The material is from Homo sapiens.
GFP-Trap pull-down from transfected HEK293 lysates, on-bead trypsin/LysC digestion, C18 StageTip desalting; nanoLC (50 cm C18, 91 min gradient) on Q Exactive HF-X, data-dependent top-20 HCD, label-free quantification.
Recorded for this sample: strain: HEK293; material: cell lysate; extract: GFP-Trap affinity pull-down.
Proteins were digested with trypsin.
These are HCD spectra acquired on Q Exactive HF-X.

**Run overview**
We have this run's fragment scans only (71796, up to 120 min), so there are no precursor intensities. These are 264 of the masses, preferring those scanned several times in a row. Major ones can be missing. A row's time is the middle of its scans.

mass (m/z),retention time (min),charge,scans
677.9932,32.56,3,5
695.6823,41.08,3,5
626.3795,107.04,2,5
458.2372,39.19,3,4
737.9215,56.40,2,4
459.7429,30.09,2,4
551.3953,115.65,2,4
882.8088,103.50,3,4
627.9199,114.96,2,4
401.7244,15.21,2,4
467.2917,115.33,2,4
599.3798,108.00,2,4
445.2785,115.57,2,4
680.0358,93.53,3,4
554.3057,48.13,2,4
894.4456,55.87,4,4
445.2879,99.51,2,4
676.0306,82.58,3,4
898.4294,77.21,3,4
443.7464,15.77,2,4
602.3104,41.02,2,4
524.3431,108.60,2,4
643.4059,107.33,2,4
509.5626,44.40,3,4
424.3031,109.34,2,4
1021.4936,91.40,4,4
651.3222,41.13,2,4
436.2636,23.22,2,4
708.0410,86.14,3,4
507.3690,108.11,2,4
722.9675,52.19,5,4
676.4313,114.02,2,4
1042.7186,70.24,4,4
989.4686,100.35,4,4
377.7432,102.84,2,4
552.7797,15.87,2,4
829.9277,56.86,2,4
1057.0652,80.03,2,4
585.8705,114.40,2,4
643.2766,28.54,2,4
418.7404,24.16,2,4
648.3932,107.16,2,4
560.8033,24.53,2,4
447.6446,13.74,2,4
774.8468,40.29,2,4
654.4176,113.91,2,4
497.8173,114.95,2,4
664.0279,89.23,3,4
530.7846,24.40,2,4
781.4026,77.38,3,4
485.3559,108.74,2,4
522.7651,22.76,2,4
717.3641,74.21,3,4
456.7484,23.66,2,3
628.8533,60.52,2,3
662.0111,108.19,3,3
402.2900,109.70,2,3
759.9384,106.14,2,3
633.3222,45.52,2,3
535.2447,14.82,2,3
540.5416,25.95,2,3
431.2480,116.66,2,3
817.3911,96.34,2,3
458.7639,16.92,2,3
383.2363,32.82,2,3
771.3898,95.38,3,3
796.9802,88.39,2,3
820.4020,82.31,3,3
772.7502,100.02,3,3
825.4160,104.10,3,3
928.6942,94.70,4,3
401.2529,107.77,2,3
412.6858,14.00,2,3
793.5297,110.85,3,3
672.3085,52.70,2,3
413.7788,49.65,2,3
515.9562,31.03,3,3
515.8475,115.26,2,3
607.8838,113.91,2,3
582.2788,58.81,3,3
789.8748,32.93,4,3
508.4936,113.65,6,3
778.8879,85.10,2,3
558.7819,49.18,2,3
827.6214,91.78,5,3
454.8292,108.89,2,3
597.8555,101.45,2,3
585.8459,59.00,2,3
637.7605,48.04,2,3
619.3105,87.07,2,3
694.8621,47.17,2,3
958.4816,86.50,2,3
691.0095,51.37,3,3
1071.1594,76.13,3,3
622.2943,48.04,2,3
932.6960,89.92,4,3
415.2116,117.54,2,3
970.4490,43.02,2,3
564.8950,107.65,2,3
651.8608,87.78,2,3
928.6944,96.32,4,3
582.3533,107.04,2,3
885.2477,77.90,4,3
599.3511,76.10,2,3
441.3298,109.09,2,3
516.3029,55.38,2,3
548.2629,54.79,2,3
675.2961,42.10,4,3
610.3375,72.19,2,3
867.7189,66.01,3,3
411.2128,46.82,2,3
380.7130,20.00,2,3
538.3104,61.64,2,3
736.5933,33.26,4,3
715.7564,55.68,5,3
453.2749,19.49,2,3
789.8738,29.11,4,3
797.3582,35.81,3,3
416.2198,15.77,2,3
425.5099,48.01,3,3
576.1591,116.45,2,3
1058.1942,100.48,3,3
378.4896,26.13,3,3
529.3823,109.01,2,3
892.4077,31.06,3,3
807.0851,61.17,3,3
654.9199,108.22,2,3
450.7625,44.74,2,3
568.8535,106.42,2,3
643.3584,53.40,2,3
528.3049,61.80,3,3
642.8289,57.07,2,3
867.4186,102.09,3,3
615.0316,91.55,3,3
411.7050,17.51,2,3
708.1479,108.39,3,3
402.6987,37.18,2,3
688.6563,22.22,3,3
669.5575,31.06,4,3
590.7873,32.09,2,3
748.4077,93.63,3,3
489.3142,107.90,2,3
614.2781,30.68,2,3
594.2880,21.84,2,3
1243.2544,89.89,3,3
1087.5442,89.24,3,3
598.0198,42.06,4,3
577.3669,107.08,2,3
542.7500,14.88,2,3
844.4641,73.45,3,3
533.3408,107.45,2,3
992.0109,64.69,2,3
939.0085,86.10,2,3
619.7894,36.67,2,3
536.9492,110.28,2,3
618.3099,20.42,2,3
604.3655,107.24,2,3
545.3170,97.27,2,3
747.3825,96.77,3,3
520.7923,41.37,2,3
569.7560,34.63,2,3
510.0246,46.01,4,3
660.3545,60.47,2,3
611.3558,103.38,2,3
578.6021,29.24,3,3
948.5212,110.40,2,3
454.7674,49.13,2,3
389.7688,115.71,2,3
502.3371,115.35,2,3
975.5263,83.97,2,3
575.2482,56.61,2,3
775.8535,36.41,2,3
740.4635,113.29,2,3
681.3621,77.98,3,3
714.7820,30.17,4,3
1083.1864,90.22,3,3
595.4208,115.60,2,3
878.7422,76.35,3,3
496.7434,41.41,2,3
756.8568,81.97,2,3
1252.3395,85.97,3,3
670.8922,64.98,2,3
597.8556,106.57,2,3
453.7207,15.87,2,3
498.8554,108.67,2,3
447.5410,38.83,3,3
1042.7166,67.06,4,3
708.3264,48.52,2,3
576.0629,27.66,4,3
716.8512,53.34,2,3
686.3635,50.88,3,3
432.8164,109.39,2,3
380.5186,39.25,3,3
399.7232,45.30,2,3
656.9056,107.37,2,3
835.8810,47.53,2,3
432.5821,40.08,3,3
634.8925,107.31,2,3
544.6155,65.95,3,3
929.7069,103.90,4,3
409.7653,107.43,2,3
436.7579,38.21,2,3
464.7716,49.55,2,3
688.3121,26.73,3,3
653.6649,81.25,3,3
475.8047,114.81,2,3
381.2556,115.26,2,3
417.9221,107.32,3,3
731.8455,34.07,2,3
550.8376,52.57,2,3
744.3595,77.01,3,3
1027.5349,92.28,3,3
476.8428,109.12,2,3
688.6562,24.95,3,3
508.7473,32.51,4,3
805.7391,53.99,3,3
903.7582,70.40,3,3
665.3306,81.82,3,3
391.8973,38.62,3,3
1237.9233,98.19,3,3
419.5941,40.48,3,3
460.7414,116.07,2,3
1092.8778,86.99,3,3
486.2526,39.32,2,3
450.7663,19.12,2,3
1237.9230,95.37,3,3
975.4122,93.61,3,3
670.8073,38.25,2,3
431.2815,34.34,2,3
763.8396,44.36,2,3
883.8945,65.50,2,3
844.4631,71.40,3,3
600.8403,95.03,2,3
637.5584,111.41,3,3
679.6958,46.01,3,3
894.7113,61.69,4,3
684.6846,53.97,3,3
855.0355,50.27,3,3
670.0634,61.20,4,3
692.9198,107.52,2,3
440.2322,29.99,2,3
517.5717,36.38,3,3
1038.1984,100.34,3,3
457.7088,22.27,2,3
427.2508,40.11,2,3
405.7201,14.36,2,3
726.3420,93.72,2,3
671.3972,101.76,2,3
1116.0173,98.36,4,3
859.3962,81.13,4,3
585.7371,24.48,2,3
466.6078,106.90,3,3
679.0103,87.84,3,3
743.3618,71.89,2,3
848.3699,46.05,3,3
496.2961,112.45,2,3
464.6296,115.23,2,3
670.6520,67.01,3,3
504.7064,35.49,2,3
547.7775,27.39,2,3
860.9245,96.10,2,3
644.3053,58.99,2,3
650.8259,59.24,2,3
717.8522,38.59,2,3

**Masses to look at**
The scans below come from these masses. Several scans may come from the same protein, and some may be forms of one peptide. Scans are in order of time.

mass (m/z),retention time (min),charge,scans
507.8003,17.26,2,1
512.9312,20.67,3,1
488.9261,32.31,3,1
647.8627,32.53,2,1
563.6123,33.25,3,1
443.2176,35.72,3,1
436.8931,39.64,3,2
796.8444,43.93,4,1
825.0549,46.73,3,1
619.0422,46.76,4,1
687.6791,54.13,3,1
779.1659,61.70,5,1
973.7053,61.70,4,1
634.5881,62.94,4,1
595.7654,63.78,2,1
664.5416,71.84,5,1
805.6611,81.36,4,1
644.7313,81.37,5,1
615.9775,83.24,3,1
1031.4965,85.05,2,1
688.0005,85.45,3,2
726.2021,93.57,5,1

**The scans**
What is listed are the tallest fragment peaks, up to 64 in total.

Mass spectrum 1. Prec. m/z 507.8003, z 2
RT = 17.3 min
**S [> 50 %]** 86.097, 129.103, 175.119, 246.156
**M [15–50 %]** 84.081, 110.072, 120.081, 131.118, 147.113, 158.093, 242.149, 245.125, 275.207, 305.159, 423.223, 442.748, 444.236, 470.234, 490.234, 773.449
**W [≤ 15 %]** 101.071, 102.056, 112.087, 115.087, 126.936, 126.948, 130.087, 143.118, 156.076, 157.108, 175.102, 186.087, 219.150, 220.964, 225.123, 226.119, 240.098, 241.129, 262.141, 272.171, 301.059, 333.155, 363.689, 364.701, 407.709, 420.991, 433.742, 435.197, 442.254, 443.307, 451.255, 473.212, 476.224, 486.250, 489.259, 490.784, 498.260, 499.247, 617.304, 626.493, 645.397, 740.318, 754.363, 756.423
Assigned peaks: [(84.081, "imm K-NH3"), (86.097, "imm L/I"), (101.071, "imm Q"), (102.056, "imm E"), (129.103, "y1-H2O"), (130.087, "y1-NH3"), (147.113, "y1"), (225.123, "b2-NH3"), (242.149, "b2"), (275.207, "y2"), (442.254, "y7-H2O++"), (442.748, "y7-NH3++"), (451.255, "y7++"), (498.260, "b4"), (499.247, "internal-QQLE"), (645.397, "y5"), (756.423, "y6-NH3"), (773.449, "y6")]
Proposed peptide: LQQQLEKK
Confidence: 0.99
Runners-up: -
From: tRNA (guanine-N(7)-)-methyltransferase non-catalytic subunit WDR4 (WDR4, P57081)

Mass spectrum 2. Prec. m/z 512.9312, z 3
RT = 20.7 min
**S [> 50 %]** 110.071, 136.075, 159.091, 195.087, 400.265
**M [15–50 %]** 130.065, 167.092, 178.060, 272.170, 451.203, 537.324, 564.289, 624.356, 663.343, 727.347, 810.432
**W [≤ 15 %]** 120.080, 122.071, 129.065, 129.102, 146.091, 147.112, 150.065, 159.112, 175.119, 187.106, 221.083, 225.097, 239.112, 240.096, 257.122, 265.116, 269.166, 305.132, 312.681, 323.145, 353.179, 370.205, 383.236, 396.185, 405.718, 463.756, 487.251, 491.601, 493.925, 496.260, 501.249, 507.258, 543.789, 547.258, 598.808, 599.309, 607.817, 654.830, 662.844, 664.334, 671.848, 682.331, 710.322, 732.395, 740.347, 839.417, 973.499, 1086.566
Assigned peaks: [(110.071, "imm H"), (129.102, "y1-H2O"), (136.075, "imm Y"), (147.112, "y1"), (159.091, "imm W"), (167.092, "a2"), (195.087, "b2"), (225.097, "internal-SH"), (257.122, "internal-QQ"), (269.166, "y4++"), (305.132, "b3-H2O"), (312.681, "y5++"), (323.145, "b3"), (370.205, "internal-QQL"), (383.236, "y3-NH3"), (400.265, "y3"), (405.718, "y6++"), (451.203, "b4"), (487.251, "y7++"), (493.925, "y11+++"), (507.258, "prec-NH3+++"), (537.324, "y4"), (543.789, "y8++"), (547.258, "b5-NH3"), (564.289, "b5"), (598.808, "y9-H2O++"), (599.309, "y9-NH3++"), (607.817, "y9++"), (624.356, "y5"), (662.844, "y10-H2O++"), (663.343, "y10-NH3++"), (671.848, "y10++"), (710.322, "b6-NH3"), (727.347, "b6"), (810.432, "y6"), (973.499, "y7"), (1086.566, "y8")]
Proposed peptide: GHQQLYWSHPRK
Confidence: 0.99
Runners-up: -
From: Small ribosomal subunit protein uS14 (RPS29, P62273)

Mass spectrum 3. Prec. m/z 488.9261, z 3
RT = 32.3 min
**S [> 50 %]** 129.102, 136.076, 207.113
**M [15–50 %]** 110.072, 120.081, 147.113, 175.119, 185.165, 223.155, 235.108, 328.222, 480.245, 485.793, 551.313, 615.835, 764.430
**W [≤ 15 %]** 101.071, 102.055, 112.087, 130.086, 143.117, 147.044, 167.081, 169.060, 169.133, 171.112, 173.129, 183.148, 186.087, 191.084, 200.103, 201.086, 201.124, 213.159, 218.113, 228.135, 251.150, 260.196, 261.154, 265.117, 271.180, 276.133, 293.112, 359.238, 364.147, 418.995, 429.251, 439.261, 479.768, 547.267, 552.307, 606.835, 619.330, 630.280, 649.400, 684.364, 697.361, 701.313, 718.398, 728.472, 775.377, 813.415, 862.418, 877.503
Assigned peaks: [(102.055, "imm E"), (112.087, "imm R-NH3"), (136.076, "imm Y"), (175.119, "y1"), (207.113, "a2"), (235.108, "b2"), (271.180, "y4-NH3++"), (328.222, "y5++"), (364.147, "b3"), (429.251, "y7++"), (485.793, "y8++"), (551.313, "y9++"), (606.835, "y10-H2O++"), (615.835, "y10++"), (697.361, "y11++")]
Proposed peptide: AYEMLSDPVKRR
Confidence: 0.99
Runners-up: -
From: DnaJ homolog subfamily C member 2 (DNAJC2, Q99543)

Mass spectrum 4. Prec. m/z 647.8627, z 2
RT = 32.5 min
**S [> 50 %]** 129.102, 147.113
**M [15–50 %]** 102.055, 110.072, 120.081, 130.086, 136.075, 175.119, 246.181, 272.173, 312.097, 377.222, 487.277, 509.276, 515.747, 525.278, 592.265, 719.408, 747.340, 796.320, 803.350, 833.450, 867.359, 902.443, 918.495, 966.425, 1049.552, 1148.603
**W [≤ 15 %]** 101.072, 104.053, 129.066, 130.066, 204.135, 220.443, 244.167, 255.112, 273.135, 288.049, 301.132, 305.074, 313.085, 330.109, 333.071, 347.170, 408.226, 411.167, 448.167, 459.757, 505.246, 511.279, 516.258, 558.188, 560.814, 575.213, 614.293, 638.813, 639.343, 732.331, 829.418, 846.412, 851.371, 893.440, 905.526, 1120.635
Assigned peaks: [(102.055, "imm E"), (104.053, "imm M"), (129.102, "y1-H2O"), (130.086, "y1-NH3"), (136.075, "imm Y"), (147.113, "y1"), (246.181, "y2"), (377.222, "y3"), (459.757, "b7++"), (525.278, "b8++"), (560.814, "y9-H2O++"), (639.343, "prec-NH3++"), (918.495, "b7"), (1049.552, "b8"), (1148.603, "b9")]
Proposed peptide: RYKELVEMVK
Confidence: 0.90
Runners-up: -
From: DnaJ homolog subfamily C member 2 (DNAJC2, Q99543)

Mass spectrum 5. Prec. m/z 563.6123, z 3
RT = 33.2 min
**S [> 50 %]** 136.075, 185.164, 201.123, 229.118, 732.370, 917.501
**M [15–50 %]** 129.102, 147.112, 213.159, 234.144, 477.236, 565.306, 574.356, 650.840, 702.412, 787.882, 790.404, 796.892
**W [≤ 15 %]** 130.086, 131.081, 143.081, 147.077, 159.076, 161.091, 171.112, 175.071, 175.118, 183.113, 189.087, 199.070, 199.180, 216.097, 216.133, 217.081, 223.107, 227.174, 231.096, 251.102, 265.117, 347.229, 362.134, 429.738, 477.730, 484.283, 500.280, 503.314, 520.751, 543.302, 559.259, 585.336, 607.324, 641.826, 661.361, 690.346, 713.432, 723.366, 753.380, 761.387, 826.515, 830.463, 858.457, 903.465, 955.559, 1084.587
Assigned peaks: nothing assigned
Proposed peptide: no peptide assigned

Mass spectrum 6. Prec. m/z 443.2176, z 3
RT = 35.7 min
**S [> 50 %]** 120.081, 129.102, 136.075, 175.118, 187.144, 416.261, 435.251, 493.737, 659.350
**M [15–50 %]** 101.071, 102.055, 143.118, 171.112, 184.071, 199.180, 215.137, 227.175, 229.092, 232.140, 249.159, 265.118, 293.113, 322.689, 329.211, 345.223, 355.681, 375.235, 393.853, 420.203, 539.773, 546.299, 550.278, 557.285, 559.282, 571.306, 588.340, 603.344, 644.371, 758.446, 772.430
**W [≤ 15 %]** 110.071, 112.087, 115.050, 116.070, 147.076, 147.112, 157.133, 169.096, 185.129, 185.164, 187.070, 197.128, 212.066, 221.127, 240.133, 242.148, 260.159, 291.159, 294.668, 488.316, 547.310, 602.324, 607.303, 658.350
Assigned peaks: [(102.055, "imm E"), (112.087, "imm R-NH3"), (120.081, "imm F"), (136.075, "imm Y"), (175.118, "y1"), (212.066, "b2-NH3"), (229.092, "b2"), (291.159, "y4++"), (355.681, "y5++"), (420.203, "y6++"), (493.737, "y7++"), (550.278, "y8++"), (607.303, "y9++")]
Proposed peptide: NNIFEESYRR
Confidence: 0.99
Runners-up: -
From: E3 ubiquitin-protein ligase NEDD4-like (NEDD4L, Q96PU5)
Likely co-fragmented peptide: VKVDEVGGEALGR, charge 3, m/z 443.58; its peaks: y2 232.140, y3 345.223, y4 416.261, b5 571.306, y6 602.324, y7 659.350

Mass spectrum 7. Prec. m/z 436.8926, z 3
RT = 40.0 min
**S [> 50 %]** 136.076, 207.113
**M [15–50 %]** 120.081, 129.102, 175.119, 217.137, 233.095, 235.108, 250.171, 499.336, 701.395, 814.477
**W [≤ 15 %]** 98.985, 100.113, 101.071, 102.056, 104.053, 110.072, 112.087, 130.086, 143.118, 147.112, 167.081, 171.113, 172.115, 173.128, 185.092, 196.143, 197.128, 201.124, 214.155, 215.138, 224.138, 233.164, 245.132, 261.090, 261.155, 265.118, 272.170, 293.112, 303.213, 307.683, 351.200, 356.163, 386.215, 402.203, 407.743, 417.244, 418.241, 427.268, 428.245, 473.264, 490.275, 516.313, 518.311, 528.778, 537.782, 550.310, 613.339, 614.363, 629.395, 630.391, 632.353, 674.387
Compared with scan 3, this peptide measures about 156.10 Da lighter. The peaks in common include scan 3's b2 and y1. Shifted by that mass, divided by the ion's charge: scan 3's y5++ to 250.171 (y4++ here), y7++ to 351.200 (y6++ here), y8++ to 407.743 (y7++ here), y9++ to 473.264 (y8++ here), y10++ to 537.782 (y9++ here).
Assigned peaks: [(102.056, "imm E"), (104.053, "imm M"), (112.087, "imm R-NH3"), (136.076, "imm Y"), (173.128, "internal-LS-CO"), (175.119, "y1"), (197.128, "internal-PV"), (201.124, "internal-LS"), (207.113, "a2"), (217.137, "internal-ML-CO"), (233.095, "internal-EM-CO"), (235.108, "b2"), (245.132, "internal-ML"), (250.171, "y4++"), (261.090, "internal-EM"), (265.118, "internal-YE-CO"), (293.112, "internal-YE"), (303.213, "y2"), (307.683, "y5++"), (351.200, "y6++"), (407.743, "y7++"), (473.264, "y8++"), (499.336, "y4"), (528.778, "y9-H2O++"), (537.782, "y9++"), (614.363, "y5"), (701.395, "y6"), (814.477, "y7")]
Proposed peptide: AYEMLSDPVKR
Confidence: 0.99
Runners-up: -
From: DnaJ homolog subfamily C member 2 (DNAJC2, Q99543)

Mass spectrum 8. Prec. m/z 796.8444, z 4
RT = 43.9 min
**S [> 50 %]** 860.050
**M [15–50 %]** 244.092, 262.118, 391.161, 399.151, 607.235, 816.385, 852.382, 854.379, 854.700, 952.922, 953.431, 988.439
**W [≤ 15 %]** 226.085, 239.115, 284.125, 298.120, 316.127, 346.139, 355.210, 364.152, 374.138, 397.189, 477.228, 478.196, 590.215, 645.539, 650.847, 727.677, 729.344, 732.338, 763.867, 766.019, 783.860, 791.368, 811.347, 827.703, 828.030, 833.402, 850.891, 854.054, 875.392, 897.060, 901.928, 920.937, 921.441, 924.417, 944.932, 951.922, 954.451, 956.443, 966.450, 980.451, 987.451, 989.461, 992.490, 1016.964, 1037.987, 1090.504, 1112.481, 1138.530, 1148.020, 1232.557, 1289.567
Assigned peaks: [(226.085, "internal-NE-H2O"), (244.092, "internal-NE"), (262.118, "internal-FN"), (284.125, "internal-EPG"), (346.139, "b3-H2O"), (355.210, "y3"), (364.152, "b3"), (391.161, "internal-EFN"), (399.151, "internal-PGED"), (477.228, "y9++"), (478.196, "b4"), (590.215, "b5-NH3"), (607.235, "b5"), (729.344, "y7"), (783.860, "y14++"), (816.385, "y8"), (827.703, "y22+++"), (828.030, "y22+++ 13C"), (852.382, "y15++"), (860.050, "y23+++"), (901.928, "y16++"), (953.431, "y9"), (966.450, "y17++"), (1016.964, "y18++"), (1090.504, "y19++"), (1138.530, "y11"), (1148.020, "y20++"), (1289.567, "y23++")]
Proposed peptide: SEFNEPGEDFTEVHQNWNAHSSASEHAK
Confidence: 0.99
Runners-up: -
From: H/ACA ribonucleoprotein complex non-core subunit NAF1 (NAF1, Q96HR8)

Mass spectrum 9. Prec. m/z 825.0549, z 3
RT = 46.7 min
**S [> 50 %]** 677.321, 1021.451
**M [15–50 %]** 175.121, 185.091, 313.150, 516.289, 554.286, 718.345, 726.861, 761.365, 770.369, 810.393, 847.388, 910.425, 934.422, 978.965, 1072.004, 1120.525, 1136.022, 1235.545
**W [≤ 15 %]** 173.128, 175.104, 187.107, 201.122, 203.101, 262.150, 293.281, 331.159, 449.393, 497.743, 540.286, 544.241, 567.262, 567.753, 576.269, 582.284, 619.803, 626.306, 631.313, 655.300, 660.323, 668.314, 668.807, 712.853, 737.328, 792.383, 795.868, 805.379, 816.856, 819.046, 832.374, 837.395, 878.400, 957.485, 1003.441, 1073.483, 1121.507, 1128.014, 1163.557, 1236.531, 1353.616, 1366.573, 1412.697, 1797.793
Assigned peaks: [(173.128, "internal-SL-CO"), (175.121, "y1"), (185.091, "b2-H2O"), (187.107, "internal-VS"), (201.122, "internal-SL"), (203.101, "b2"), (313.150, "b3-H2O"), (331.159, "b3"), (497.743, "b8++"), (516.289, "y4"), (544.241, "internal-PSLMD"), (554.286, "b9++"), (619.803, "b10++"), (631.313, "y5"), (668.314, "b11-H2O++"), (668.807, "b11-NH3++"), (677.321, "b11++"), (718.345, "y6"), (726.861, "b12++"), (761.365, "b13-H2O++"), (770.369, "b13++"), (792.383, "b6-H2O"), (805.379, "b14-NH3++"), (810.393, "b6"), (819.046, "prec-H2O+++"), (832.374, "y15++"), (847.388, "y7"), (878.400, "b15++"), (910.425, "y16++"), (934.422, "y8"), (978.965, "y17++"), (1003.441, "y9-H2O"), (1021.451, "y9"), (1072.004, "y18++"), (1120.525, "y10"), (1136.022, "y19++"), (1235.545, "y11"), (1353.616, "b11"), (1366.573, "y12")]
Proposed peptide: TTQWHRPSLMDVSSESDNNIR
Confidence: 0.99
Runners-up: -
From: E3 ubiquitin-protein ligase NEDD4-like (NEDD4L, Q96PU5)

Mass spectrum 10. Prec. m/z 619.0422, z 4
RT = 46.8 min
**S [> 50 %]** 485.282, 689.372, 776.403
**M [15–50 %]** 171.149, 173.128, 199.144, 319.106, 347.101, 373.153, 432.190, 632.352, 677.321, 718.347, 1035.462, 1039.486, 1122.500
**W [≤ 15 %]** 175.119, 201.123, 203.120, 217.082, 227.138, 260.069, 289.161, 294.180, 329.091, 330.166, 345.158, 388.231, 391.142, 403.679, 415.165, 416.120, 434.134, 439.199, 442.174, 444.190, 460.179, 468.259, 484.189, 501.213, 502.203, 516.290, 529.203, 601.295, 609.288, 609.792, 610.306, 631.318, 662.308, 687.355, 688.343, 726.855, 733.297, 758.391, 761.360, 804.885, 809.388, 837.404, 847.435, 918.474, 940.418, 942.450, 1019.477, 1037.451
The same neutral mass as scan 9, in a different charge state and at about the same time. The peaks in common include scan 9's b11++, b12++, y1, y4, y5 and y6.
Assigned peaks: [(175.119, "y1"), (516.290, "y4"), (631.318, "y5"), (677.321, "b11++"), (718.347, "y6"), (726.855, "b12++"), (761.360, "b13-H2O++"), (804.885, "b14-H2O++")]
Proposed peptide: TTQWHRPSLMDVSSESDNNIR
Confidence: 0.90
Runners-up: -
From: E3 ubiquitin-protein ligase NEDD4-like (NEDD4L, Q96PU5)

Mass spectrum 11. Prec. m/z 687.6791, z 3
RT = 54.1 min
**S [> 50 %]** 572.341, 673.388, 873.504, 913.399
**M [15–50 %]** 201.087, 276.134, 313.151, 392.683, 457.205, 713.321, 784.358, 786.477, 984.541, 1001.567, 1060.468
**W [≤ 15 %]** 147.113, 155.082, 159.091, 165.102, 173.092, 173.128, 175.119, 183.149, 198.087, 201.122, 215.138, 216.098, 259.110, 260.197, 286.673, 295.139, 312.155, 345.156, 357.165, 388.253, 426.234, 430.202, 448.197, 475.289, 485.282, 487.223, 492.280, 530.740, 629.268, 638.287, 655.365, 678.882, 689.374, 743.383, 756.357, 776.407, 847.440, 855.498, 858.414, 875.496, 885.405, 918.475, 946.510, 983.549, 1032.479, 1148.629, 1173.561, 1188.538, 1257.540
Assigned peaks: [(147.113, "y1"), (155.082, "internal-GP"), (173.092, "internal-EA-CO"), (173.128, "internal-SL-CO"), (198.087, "internal-QS-H2O"), (201.087, "internal-EA"), (201.122, "internal-SL"), (215.138, "internal-LT"), (216.098, "internal-QS"), (260.197, "y2"), (276.134, "internal-FQ"), (286.673, "y5++"), (295.139, "internal-PSQ-H2O"), (313.151, "internal-PSQ"), (357.165, "b7++"), (388.253, "y3"), (392.683, "b8++"), (426.234, "internal-PSQI"), (430.202, "b4"), (448.197, "b9-H2O++"), (457.205, "b9++"), (475.289, "y4"), (487.223, "b5"), (492.280, "y9-H2O++"), (530.740, "b10++"), (572.341, "y5"), (638.287, "b12++"), (673.388, "y6"), (713.321, "b7"), (784.358, "b8"), (786.477, "y7"), (855.498, "y8-H2O"), (873.504, "y8"), (885.405, "a9"), (913.399, "b9"), (983.549, "y9-H2O"), (984.541, "y9-NH3"), (1001.567, "y9"), (1032.479, "a10"), (1060.468, "b10"), (1148.629, "y10"), (1188.538, "b11"), (1257.540, "b12-H2O")]
Proposed peptide: SRGEGPEAEFQSLTPSQIK
Confidence: 0.99
Runners-up: -
From: Uncharacterized protein C1orf198 (C1orf198, Q9H425)

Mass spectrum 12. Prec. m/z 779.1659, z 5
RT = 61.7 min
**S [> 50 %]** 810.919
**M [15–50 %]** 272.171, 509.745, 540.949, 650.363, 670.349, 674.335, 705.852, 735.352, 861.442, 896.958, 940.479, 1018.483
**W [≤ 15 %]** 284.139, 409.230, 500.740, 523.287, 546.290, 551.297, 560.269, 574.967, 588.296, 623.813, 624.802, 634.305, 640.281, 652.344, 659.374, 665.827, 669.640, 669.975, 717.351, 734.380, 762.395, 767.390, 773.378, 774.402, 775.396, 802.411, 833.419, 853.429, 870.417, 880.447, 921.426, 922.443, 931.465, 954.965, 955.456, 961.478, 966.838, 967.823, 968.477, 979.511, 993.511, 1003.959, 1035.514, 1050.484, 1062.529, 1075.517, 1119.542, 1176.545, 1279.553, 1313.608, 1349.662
Assigned peaks: [(500.740, "y8-H2O++"), (509.745, "y8++"), (551.297, "b5"), (560.269, "y9++"), (588.296, "b11++"), (623.813, "b12++"), (624.802, "y10-H2O++"), (634.305, "y5"), (650.363, "b6"), (665.827, "b13-NH3++"), (674.335, "b13++"), (717.351, "b20+++"), (735.352, "y6"), (921.426, "y7"), (1018.483, "y8"), (1075.517, "b20++"), (1119.542, "y9"), (1313.608, "b24++")]
Proposed peptide: KEHGVVPQADNATPSERFEGPYTDFTPWTTEEQK
Confidence: 0.90
Runners-up: -
From: DnaJ homolog subfamily C member 2 (DNAJC2, Q99543)

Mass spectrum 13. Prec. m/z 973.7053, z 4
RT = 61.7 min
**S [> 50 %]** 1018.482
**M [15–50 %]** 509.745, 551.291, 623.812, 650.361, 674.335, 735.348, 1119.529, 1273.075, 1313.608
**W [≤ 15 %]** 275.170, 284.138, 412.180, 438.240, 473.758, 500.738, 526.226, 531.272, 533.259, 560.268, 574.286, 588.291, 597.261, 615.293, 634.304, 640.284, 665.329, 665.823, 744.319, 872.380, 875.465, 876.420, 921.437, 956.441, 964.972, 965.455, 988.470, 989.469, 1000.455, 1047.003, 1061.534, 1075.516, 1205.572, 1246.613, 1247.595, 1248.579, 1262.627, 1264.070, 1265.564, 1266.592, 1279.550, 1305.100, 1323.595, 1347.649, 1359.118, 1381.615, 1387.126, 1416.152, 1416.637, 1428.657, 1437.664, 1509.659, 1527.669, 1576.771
The same neutral mass as scan 12, at another charge and at about the same time. Shared peaks include that scan's b24++, y5, y6, y7, y8, y8++, y9 and y9++.
Assigned peaks: [(275.170, "y2"), (284.138, "internal-PW"), (412.180, "internal-PQAD"), (438.240, "b8++"), (473.758, "b9++"), (500.738, "y8-H2O++"), (509.745, "y8++"), (526.226, "internal-PQADN"), (531.272, "b10++"), (533.259, "y4"), (551.291, "b5"), (560.268, "y9++"), (588.291, "b11++"), (597.261, "internal-PQADNA"), (615.293, "b12-NH3++"), (623.812, "b12++"), (634.304, "y5"), (650.361, "b6"), (665.329, "b13-H2O++"), (665.823, "b13-NH3++"), (674.335, "b13++"), (735.348, "y6"), (744.319, "internal-PWTTEE"), (875.465, "b8"), (921.437, "y7"), (1018.482, "y8"), (1047.003, "b19++"), (1061.534, "b10"), (1075.516, "b20++"), (1119.529, "y9"), (1205.572, "b22++"), (1246.613, "b12"), (1247.595, "b23-NH3++"), (1248.579, "y10-H2O"), (1264.070, "y21-H2O++"), (1266.592, "y10"), (1273.075, "y21++"), (1305.100, "b24-NH3++"), (1313.608, "b24++"), (1323.595, "y22++"), (1347.649, "b13"), (1359.118, "y23++"), (1381.615, "y11"), (1416.152, "y24++"), (1428.657, "b26-H2O++"), (1437.664, "b26++")]
Proposed peptide: KEHGVVPQADNATPSERFEGPYTDFTPWTTEEQK
Confidence: 0.99
Runners-up: -
From: DnaJ homolog subfamily C member 2 (DNAJC2, Q99543)

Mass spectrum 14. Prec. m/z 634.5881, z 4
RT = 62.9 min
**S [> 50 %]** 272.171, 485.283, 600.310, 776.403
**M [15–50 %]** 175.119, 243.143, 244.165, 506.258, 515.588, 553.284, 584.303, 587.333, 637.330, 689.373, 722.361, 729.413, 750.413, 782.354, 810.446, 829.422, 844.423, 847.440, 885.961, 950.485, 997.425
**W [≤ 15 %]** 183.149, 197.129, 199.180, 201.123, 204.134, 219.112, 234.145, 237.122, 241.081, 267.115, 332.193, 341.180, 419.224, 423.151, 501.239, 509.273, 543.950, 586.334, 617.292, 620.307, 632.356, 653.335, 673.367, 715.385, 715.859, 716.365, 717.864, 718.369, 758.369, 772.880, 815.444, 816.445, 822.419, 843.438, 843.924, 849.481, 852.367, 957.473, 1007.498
Assigned peaks: [(501.239, "b4"), (509.273, "y4"), (584.303, "b10++"), (600.310, "b5"), (620.307, "y5-NH3"), (637.330, "y5"), (722.361, "b12++"), (750.413, "y6"), (810.446, "b7"), (843.438, "b14++"), (849.481, "y7")]
Proposed peptide: NRETVPIKDNFELEVLQAQYK picked at isotope +1
Confidence: 0.90
Runners-up: -
From: ATR-interacting protein (ATRIP, Q8WXE1)

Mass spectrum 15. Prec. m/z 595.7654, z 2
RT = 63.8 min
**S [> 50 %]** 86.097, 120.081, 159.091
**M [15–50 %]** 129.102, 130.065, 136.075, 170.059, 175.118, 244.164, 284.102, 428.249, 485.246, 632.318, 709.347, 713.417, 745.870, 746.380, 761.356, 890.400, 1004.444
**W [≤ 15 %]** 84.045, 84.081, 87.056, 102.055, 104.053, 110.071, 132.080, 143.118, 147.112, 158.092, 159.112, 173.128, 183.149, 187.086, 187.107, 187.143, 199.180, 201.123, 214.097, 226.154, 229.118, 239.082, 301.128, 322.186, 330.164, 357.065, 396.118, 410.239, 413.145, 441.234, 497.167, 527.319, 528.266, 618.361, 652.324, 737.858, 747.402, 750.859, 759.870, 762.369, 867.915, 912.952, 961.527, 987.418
Assigned peaks: [(84.045, "imm E-H2O"), (87.056, "imm N"), (102.055, "imm E"), (120.081, "imm F"), (136.075, "imm Y"), (158.092, "y1-NH3"), (159.091, "imm W"), (175.118, "y1"), (284.102, "b2-NH3"), (301.128, "b2"), (322.186, "y2"), (413.145, "b3-NH3"), (485.246, "y3"), (632.318, "y4"), (761.356, "y5"), (890.400, "y6"), (987.418, "y7-NH3"), (1004.444, "y7")]
Proposed peptide: WNEEFYFR
Confidence: 0.99
Runners-up: -
From: E3 ubiquitin-protein ligase NEDD4-like (NEDD4L, Q96PU5)

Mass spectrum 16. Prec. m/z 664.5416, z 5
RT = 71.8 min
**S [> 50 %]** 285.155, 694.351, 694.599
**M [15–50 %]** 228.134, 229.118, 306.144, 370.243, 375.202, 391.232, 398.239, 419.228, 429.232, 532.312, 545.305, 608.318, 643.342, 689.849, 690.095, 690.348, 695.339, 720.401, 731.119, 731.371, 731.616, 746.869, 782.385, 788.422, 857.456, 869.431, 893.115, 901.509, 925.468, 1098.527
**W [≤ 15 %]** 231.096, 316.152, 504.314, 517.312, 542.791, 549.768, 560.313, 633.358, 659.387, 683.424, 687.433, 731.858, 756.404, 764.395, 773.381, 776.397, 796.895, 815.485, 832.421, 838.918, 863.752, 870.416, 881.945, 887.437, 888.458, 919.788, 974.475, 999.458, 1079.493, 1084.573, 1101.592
Assigned peaks: [(285.155, "b3"), (370.243, "a4"), (375.202, "internal-NLF"), (398.239, "b4"), (429.232, "y8++"), (517.312, "a5"), (542.791, "y10++"), (545.305, "b5"), (608.318, "y11++"), (633.358, "y6"), (689.849, "y12++"), (690.348, "y12++ 13C"), (720.401, "y7"), (746.869, "y13++"), (773.381, "y14-H2O++"), (782.385, "y14++"), (838.918, "y15++"), (857.456, "y8"), (869.431, "y23+++"), (888.458, "y16++"), (893.115, "y24+++"), (925.468, "y25+++"), (974.475, "y26+++"), (1084.573, "y10")]
Proposed peptide: AVNLFPAGTNSRWEVIANYMNIHSSSGVKR
Confidence: 0.99
Runners-up: -
From: DnaJ homolog subfamily C member 2 (DNAJC2, Q99543)
Likely co-fragmented peptide: IDSILEVVQTGR, charge 2, m/z 665.37; its peaks: b2 229.118, b3 316.152, y5 560.313, y7 788.422, y8 901.509

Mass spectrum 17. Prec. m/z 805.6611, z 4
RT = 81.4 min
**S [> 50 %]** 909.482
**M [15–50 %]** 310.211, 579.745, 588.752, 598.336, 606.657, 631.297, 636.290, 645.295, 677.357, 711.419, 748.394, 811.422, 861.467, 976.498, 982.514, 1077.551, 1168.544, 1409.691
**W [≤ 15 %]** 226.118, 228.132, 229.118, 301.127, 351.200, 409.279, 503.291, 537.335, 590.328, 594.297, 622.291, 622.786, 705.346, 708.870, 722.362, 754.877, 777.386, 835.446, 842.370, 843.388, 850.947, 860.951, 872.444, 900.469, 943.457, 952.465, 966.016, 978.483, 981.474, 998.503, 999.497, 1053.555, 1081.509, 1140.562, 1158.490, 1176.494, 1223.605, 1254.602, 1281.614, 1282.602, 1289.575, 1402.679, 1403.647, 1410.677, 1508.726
Assigned peaks: [(228.132, "internal-VGA"), (310.211, "internal-IPV"), (351.200, "y3"), (409.279, "internal-PVLV"), (537.335, "internal-PVLVGA"), (579.745, "b10-H2O++"), (588.752, "b10++"), (606.657, "y17+++"), (636.290, "b11-H2O++"), (645.295, "b11++"), (705.346, "y13++"), (754.877, "y14++"), (811.422, "y15++"), (860.951, "y16++"), (900.469, "y17-H2O++"), (909.482, "y17++"), (952.465, "y8"), (966.016, "y18++"), (1081.509, "y9"), (1158.490, "b10-H2O"), (1168.544, "y10"), (1176.494, "b10"), (1281.614, "y11"), (1289.575, "b11"), (1402.679, "b12"), (1409.691, "y13"), (1508.726, "b27++")]
Proposed peptide: AMESHKDEFTIIPVLVGALSESKEQEFGK
Confidence: 0.90
Runners-up: -
From: Protein MEMO1 (MEMO1, Q9Y316)
Likely co-fragmented peptide: YHALLIPSCPGALTDLASSGSLAR, charge 3, m/z 805.09; its peaks: b2 301.127, y5 503.291, b5 598.336, y7 677.357, b6 711.419, y8 748.394, y10 976.498, b9 998.503, y11 1077.551

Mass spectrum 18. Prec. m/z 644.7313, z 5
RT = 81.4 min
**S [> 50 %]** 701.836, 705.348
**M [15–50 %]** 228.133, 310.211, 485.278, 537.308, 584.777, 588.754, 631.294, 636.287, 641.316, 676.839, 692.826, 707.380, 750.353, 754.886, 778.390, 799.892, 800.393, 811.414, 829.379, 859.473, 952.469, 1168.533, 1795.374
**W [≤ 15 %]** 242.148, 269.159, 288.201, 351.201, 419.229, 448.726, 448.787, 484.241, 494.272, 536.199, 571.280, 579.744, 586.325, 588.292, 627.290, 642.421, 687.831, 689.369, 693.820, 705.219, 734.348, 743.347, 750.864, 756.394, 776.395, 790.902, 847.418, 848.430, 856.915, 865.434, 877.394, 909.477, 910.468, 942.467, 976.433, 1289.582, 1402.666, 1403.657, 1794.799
The same neutral mass as scan 17, in a different charge state and at about the same time. Shared peaks include scan 17's b12, y3, y8, y10, y13++, y14++, y15++ and y17++.
Assigned peaks: [(228.133, "internal-VGA"), (242.148, "internal-GAL"), (310.211, "internal-IPV"), (351.201, "y3"), (579.744, "b10-H2O++"), (584.777, "y10++"), (588.754, "b10++"), (636.287, "b11-H2O++"), (641.316, "y11++"), (676.839, "y12++"), (692.826, "b12-H2O++"), (701.836, "b12++"), (705.348, "y13++"), (750.353, "b13++"), (754.886, "y14++"), (790.902, "b14-H2O++"), (799.892, "b14++"), (800.393, "b14++ 13C"), (811.414, "y15++"), (847.418, "y7-H2O"), (848.430, "y7-NH3"), (865.434, "y7"), (909.477, "y17++"), (952.469, "y8"), (1168.533, "y10"), (1289.582, "b11"), (1402.666, "b12"), (1403.657, "b12 13C")]
Proposed peptide: AMESHKDEFTIIPVLVGALSESKEQEFGK
Confidence: 0.90
Runners-up: -
From: Protein MEMO1 (MEMO1, Q9Y316)

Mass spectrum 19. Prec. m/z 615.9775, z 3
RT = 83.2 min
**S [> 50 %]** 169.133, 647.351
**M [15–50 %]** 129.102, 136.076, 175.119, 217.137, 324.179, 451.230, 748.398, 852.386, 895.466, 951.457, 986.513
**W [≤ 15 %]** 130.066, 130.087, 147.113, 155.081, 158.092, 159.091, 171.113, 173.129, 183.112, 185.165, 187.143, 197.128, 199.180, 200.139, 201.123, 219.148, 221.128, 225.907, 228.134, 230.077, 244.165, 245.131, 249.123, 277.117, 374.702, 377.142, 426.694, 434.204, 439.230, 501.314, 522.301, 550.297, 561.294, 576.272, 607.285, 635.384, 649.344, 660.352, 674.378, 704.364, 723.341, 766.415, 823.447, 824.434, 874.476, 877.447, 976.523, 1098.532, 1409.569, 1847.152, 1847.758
Assigned peaks: [(158.092, "y1-NH3"), (169.133, "internal-PV-CO"), (175.119, "y1"), (183.112, "b2-NH3"), (197.128, "internal-PV"), (200.139, "b2"), (221.128, "internal-FT-CO"), (230.077, "internal-DN"), (249.123, "internal-FT"), (277.117, "internal-FE"), (324.179, "y5++"), (374.702, "y6++"), (377.142, "internal-DNF"), (426.694, "b7++"), (434.204, "y3-NH3"), (439.230, "y7-H2O++"), (451.230, "y3"), (550.297, "y4"), (576.272, "b5"), (647.351, "y5"), (723.341, "b6"), (748.398, "y6"), (852.386, "b7"), (877.447, "y7-H2O"), (895.466, "y7"), (951.457, "b8"), (976.523, "y8-H2O"), (1098.532, "b9")]
Proposed peptide: AKDNFFEVFTPVFER
Confidence: 0.99
Runners-up: -
From: DnaJ homolog subfamily C member 2 (DNAJC2, Q99543)

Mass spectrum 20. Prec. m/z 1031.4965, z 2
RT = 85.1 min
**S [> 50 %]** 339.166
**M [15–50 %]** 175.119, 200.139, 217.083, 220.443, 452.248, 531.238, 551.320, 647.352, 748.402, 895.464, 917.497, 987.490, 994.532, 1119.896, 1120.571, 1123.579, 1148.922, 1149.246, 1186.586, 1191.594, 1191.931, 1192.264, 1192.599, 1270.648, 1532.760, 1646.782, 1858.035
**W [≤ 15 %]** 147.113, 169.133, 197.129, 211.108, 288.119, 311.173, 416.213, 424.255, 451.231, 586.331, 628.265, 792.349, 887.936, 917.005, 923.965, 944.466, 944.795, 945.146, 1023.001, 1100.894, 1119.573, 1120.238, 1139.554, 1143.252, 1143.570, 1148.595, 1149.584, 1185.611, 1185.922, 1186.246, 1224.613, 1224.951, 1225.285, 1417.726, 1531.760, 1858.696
Compared with scan 19, this peptide measures about 216.07 Da heavier. Shared peaks include that scan's y1, y3, y5, y6 and y7. Moved by the same mass: scan 19's b2 to 416.213 (b4 here), b5 to 792.349 (b7 here).
Assigned peaks: [(175.119, "y1"), (217.083, "b2"), (288.119, "b3"), (416.213, "b4"), (451.231, "y3"), (531.238, "b5"), (628.265, "b6-NH3"), (647.352, "y5"), (748.402, "y6"), (792.349, "b7"), (887.936, "y14++"), (895.464, "y7"), (994.532, "y8"), (1023.001, "prec-NH3++"), (1123.579, "y9"), (1270.648, "y10"), (1417.726, "y11"), (1531.760, "y12"), (1532.760, "y12 13C"), (1646.782, "y13")]
Proposed peptide: SEAKDNFFEVFTPVFER
Confidence: 0.99
Runners-up: -
From: DnaJ homolog subfamily C member 2 (DNAJC2, Q99543)

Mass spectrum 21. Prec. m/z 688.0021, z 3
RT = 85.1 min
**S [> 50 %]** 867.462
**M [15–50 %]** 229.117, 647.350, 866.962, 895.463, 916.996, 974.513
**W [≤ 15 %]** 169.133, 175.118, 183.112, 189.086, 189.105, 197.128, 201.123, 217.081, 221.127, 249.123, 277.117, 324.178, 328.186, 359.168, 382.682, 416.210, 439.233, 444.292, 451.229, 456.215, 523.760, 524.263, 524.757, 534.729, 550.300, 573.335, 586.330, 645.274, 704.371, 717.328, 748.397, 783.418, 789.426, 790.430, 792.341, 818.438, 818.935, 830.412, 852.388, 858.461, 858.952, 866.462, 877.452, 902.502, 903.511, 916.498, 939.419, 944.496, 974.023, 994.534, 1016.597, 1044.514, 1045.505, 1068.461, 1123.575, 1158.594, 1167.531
The same neutral mass as scan 20, in a different charge state and at about the same time. Shared peaks include that scan's b4, y1, y3, y5, y6, y7, y8 and y9.
Assigned peaks: [(175.118, "y1"), (189.086, "a2"), (217.081, "b2"), (324.178, "y5++"), (416.210, "b4"), (439.233, "y7-H2O++"), (451.229, "y3"), (534.729, "b9++"), (550.300, "y4"), (647.350, "y5"), (748.397, "y6"), (877.452, "y7-H2O"), (895.463, "y7"), (939.419, "b8"), (994.534, "y8"), (1068.461, "b9"), (1123.575, "y9"), (1167.531, "b10")]
Proposed peptide: SEAKDNFFEVFTPVFER
Confidence: 0.99
Runners-up: -
From: DnaJ homolog subfamily C member 2 (DNAJC2, Q99543)
Likely co-fragmented peptide: IDVPANRYDLLCLEGLVR, charge 3, m/z 687.04; its peaks: b2 229.117, b3 328.186, y4 444.292, y5 573.335, y7 789.426, b9 1044.514

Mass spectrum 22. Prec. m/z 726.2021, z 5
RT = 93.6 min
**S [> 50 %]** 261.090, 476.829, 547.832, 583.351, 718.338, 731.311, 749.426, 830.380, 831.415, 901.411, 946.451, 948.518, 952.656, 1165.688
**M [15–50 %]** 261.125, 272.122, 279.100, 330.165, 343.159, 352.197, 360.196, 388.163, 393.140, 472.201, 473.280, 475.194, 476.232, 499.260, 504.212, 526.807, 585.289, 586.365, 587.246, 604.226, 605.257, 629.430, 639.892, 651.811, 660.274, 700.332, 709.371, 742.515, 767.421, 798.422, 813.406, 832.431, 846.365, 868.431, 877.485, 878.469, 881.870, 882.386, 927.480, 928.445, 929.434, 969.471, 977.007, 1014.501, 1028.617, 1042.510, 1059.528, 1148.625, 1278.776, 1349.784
Assigned peaks: [(352.197, "b3"), (476.232, "b9-H2O++"), (476.829, "y9++"), (499.260, "b4"), (629.430, "y6"), (742.515, "y7"), (813.406, "b15-H2O++"), (868.431, "b8"), (952.656, "y9"), (969.471, "b9")]
Proposed peptide: TIHFPSGQTLDVFEAAELYQKEGIPLIILAGKK
Confidence: 0.60
Runners-up: none of these (0.40)
From: Iron-responsive element-binding protein 2 (IREB2, P48200), if the peptide is right
Likely co-fragmented peptide: M[Oxidation]LDQTLLDLNEM, charge 2, m/z 726.34; its peaks: b2 261.125, y2 279.100, y3 393.140, b4 504.212, b5 605.257, b6 718.338, b8 946.451, b9 1059.528

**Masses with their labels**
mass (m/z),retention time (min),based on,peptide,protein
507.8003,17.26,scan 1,LQQQLEKK,WDR4
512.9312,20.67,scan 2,GHQQLYWSHPRK,RPS29
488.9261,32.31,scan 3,AYEMLSDPVKRR,DNAJC2
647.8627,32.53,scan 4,RYKELVEMVK,DNAJC2
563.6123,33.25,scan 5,unlabelled,-
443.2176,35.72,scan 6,NNIFEESYRR,NEDD4L
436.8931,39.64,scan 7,AYEMLSDPVKR,DNAJC2
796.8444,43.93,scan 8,SEFNEPGEDFTEVHQNWNAHSSASEHAK,NAF1
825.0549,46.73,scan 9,TTQWHRPSLMDVSSESDNNIR,NEDD4L
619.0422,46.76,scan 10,TTQWHRPSLMDVSSESDNNIR,NEDD4L
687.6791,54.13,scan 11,SRGEGPEAEFQSLTPSQIK,C1orf198
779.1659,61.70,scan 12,KEHGVVPQADNATPSERFEGPYTDFTPWTTEEQK,DNAJC2
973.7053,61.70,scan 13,KEHGVVPQADNATPSERFEGPYTDFTPWTTEEQK,DNAJC2
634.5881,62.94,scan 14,NRETVPIKDNFELEVLQAQYK picked at isotope +1,ATRIP
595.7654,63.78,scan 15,WNEEFYFR,NEDD4L
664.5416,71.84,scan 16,AVNLFPAGTNSRWEVIANYMNIHSSSGVKR,DNAJC2
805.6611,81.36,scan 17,AMESHKDEFTIIPVLVGALSESKEQEFGK,MEMO1
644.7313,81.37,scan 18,AMESHKDEFTIIPVLVGALSESKEQEFGK,MEMO1
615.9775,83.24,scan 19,AKDNFFEVFTPVFER,DNAJC2
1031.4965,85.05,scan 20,SEAKDNFFEVFTPVFER,DNAJC2
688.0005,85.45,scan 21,SEAKDNFFEVFTPVFER,DNAJC2
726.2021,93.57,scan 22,TIHFPSGQTLDVFEAAELYQKEGIPLIILAGKK (uncertain),"IREB2, if the peptide is right"

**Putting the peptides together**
- Scans 3, 4, 7, 12, 13, 16, 19, 20 and 21: 7 peptides of DnaJ homolog subfamily C member 2 (DNAJC2, Q99543). These scans cover residues 144-155, 172-188, 465-494, 527-560 and 595-604 of its 621 residues.
- Scans 6, 9, 10 and 15: 3 peptides of E3 ubiquitin-protein ligase NEDD4-like (NEDD4L, Q96PU5). These scans cover residues 74-81, 218-238 and 625-634 of its 975 residues.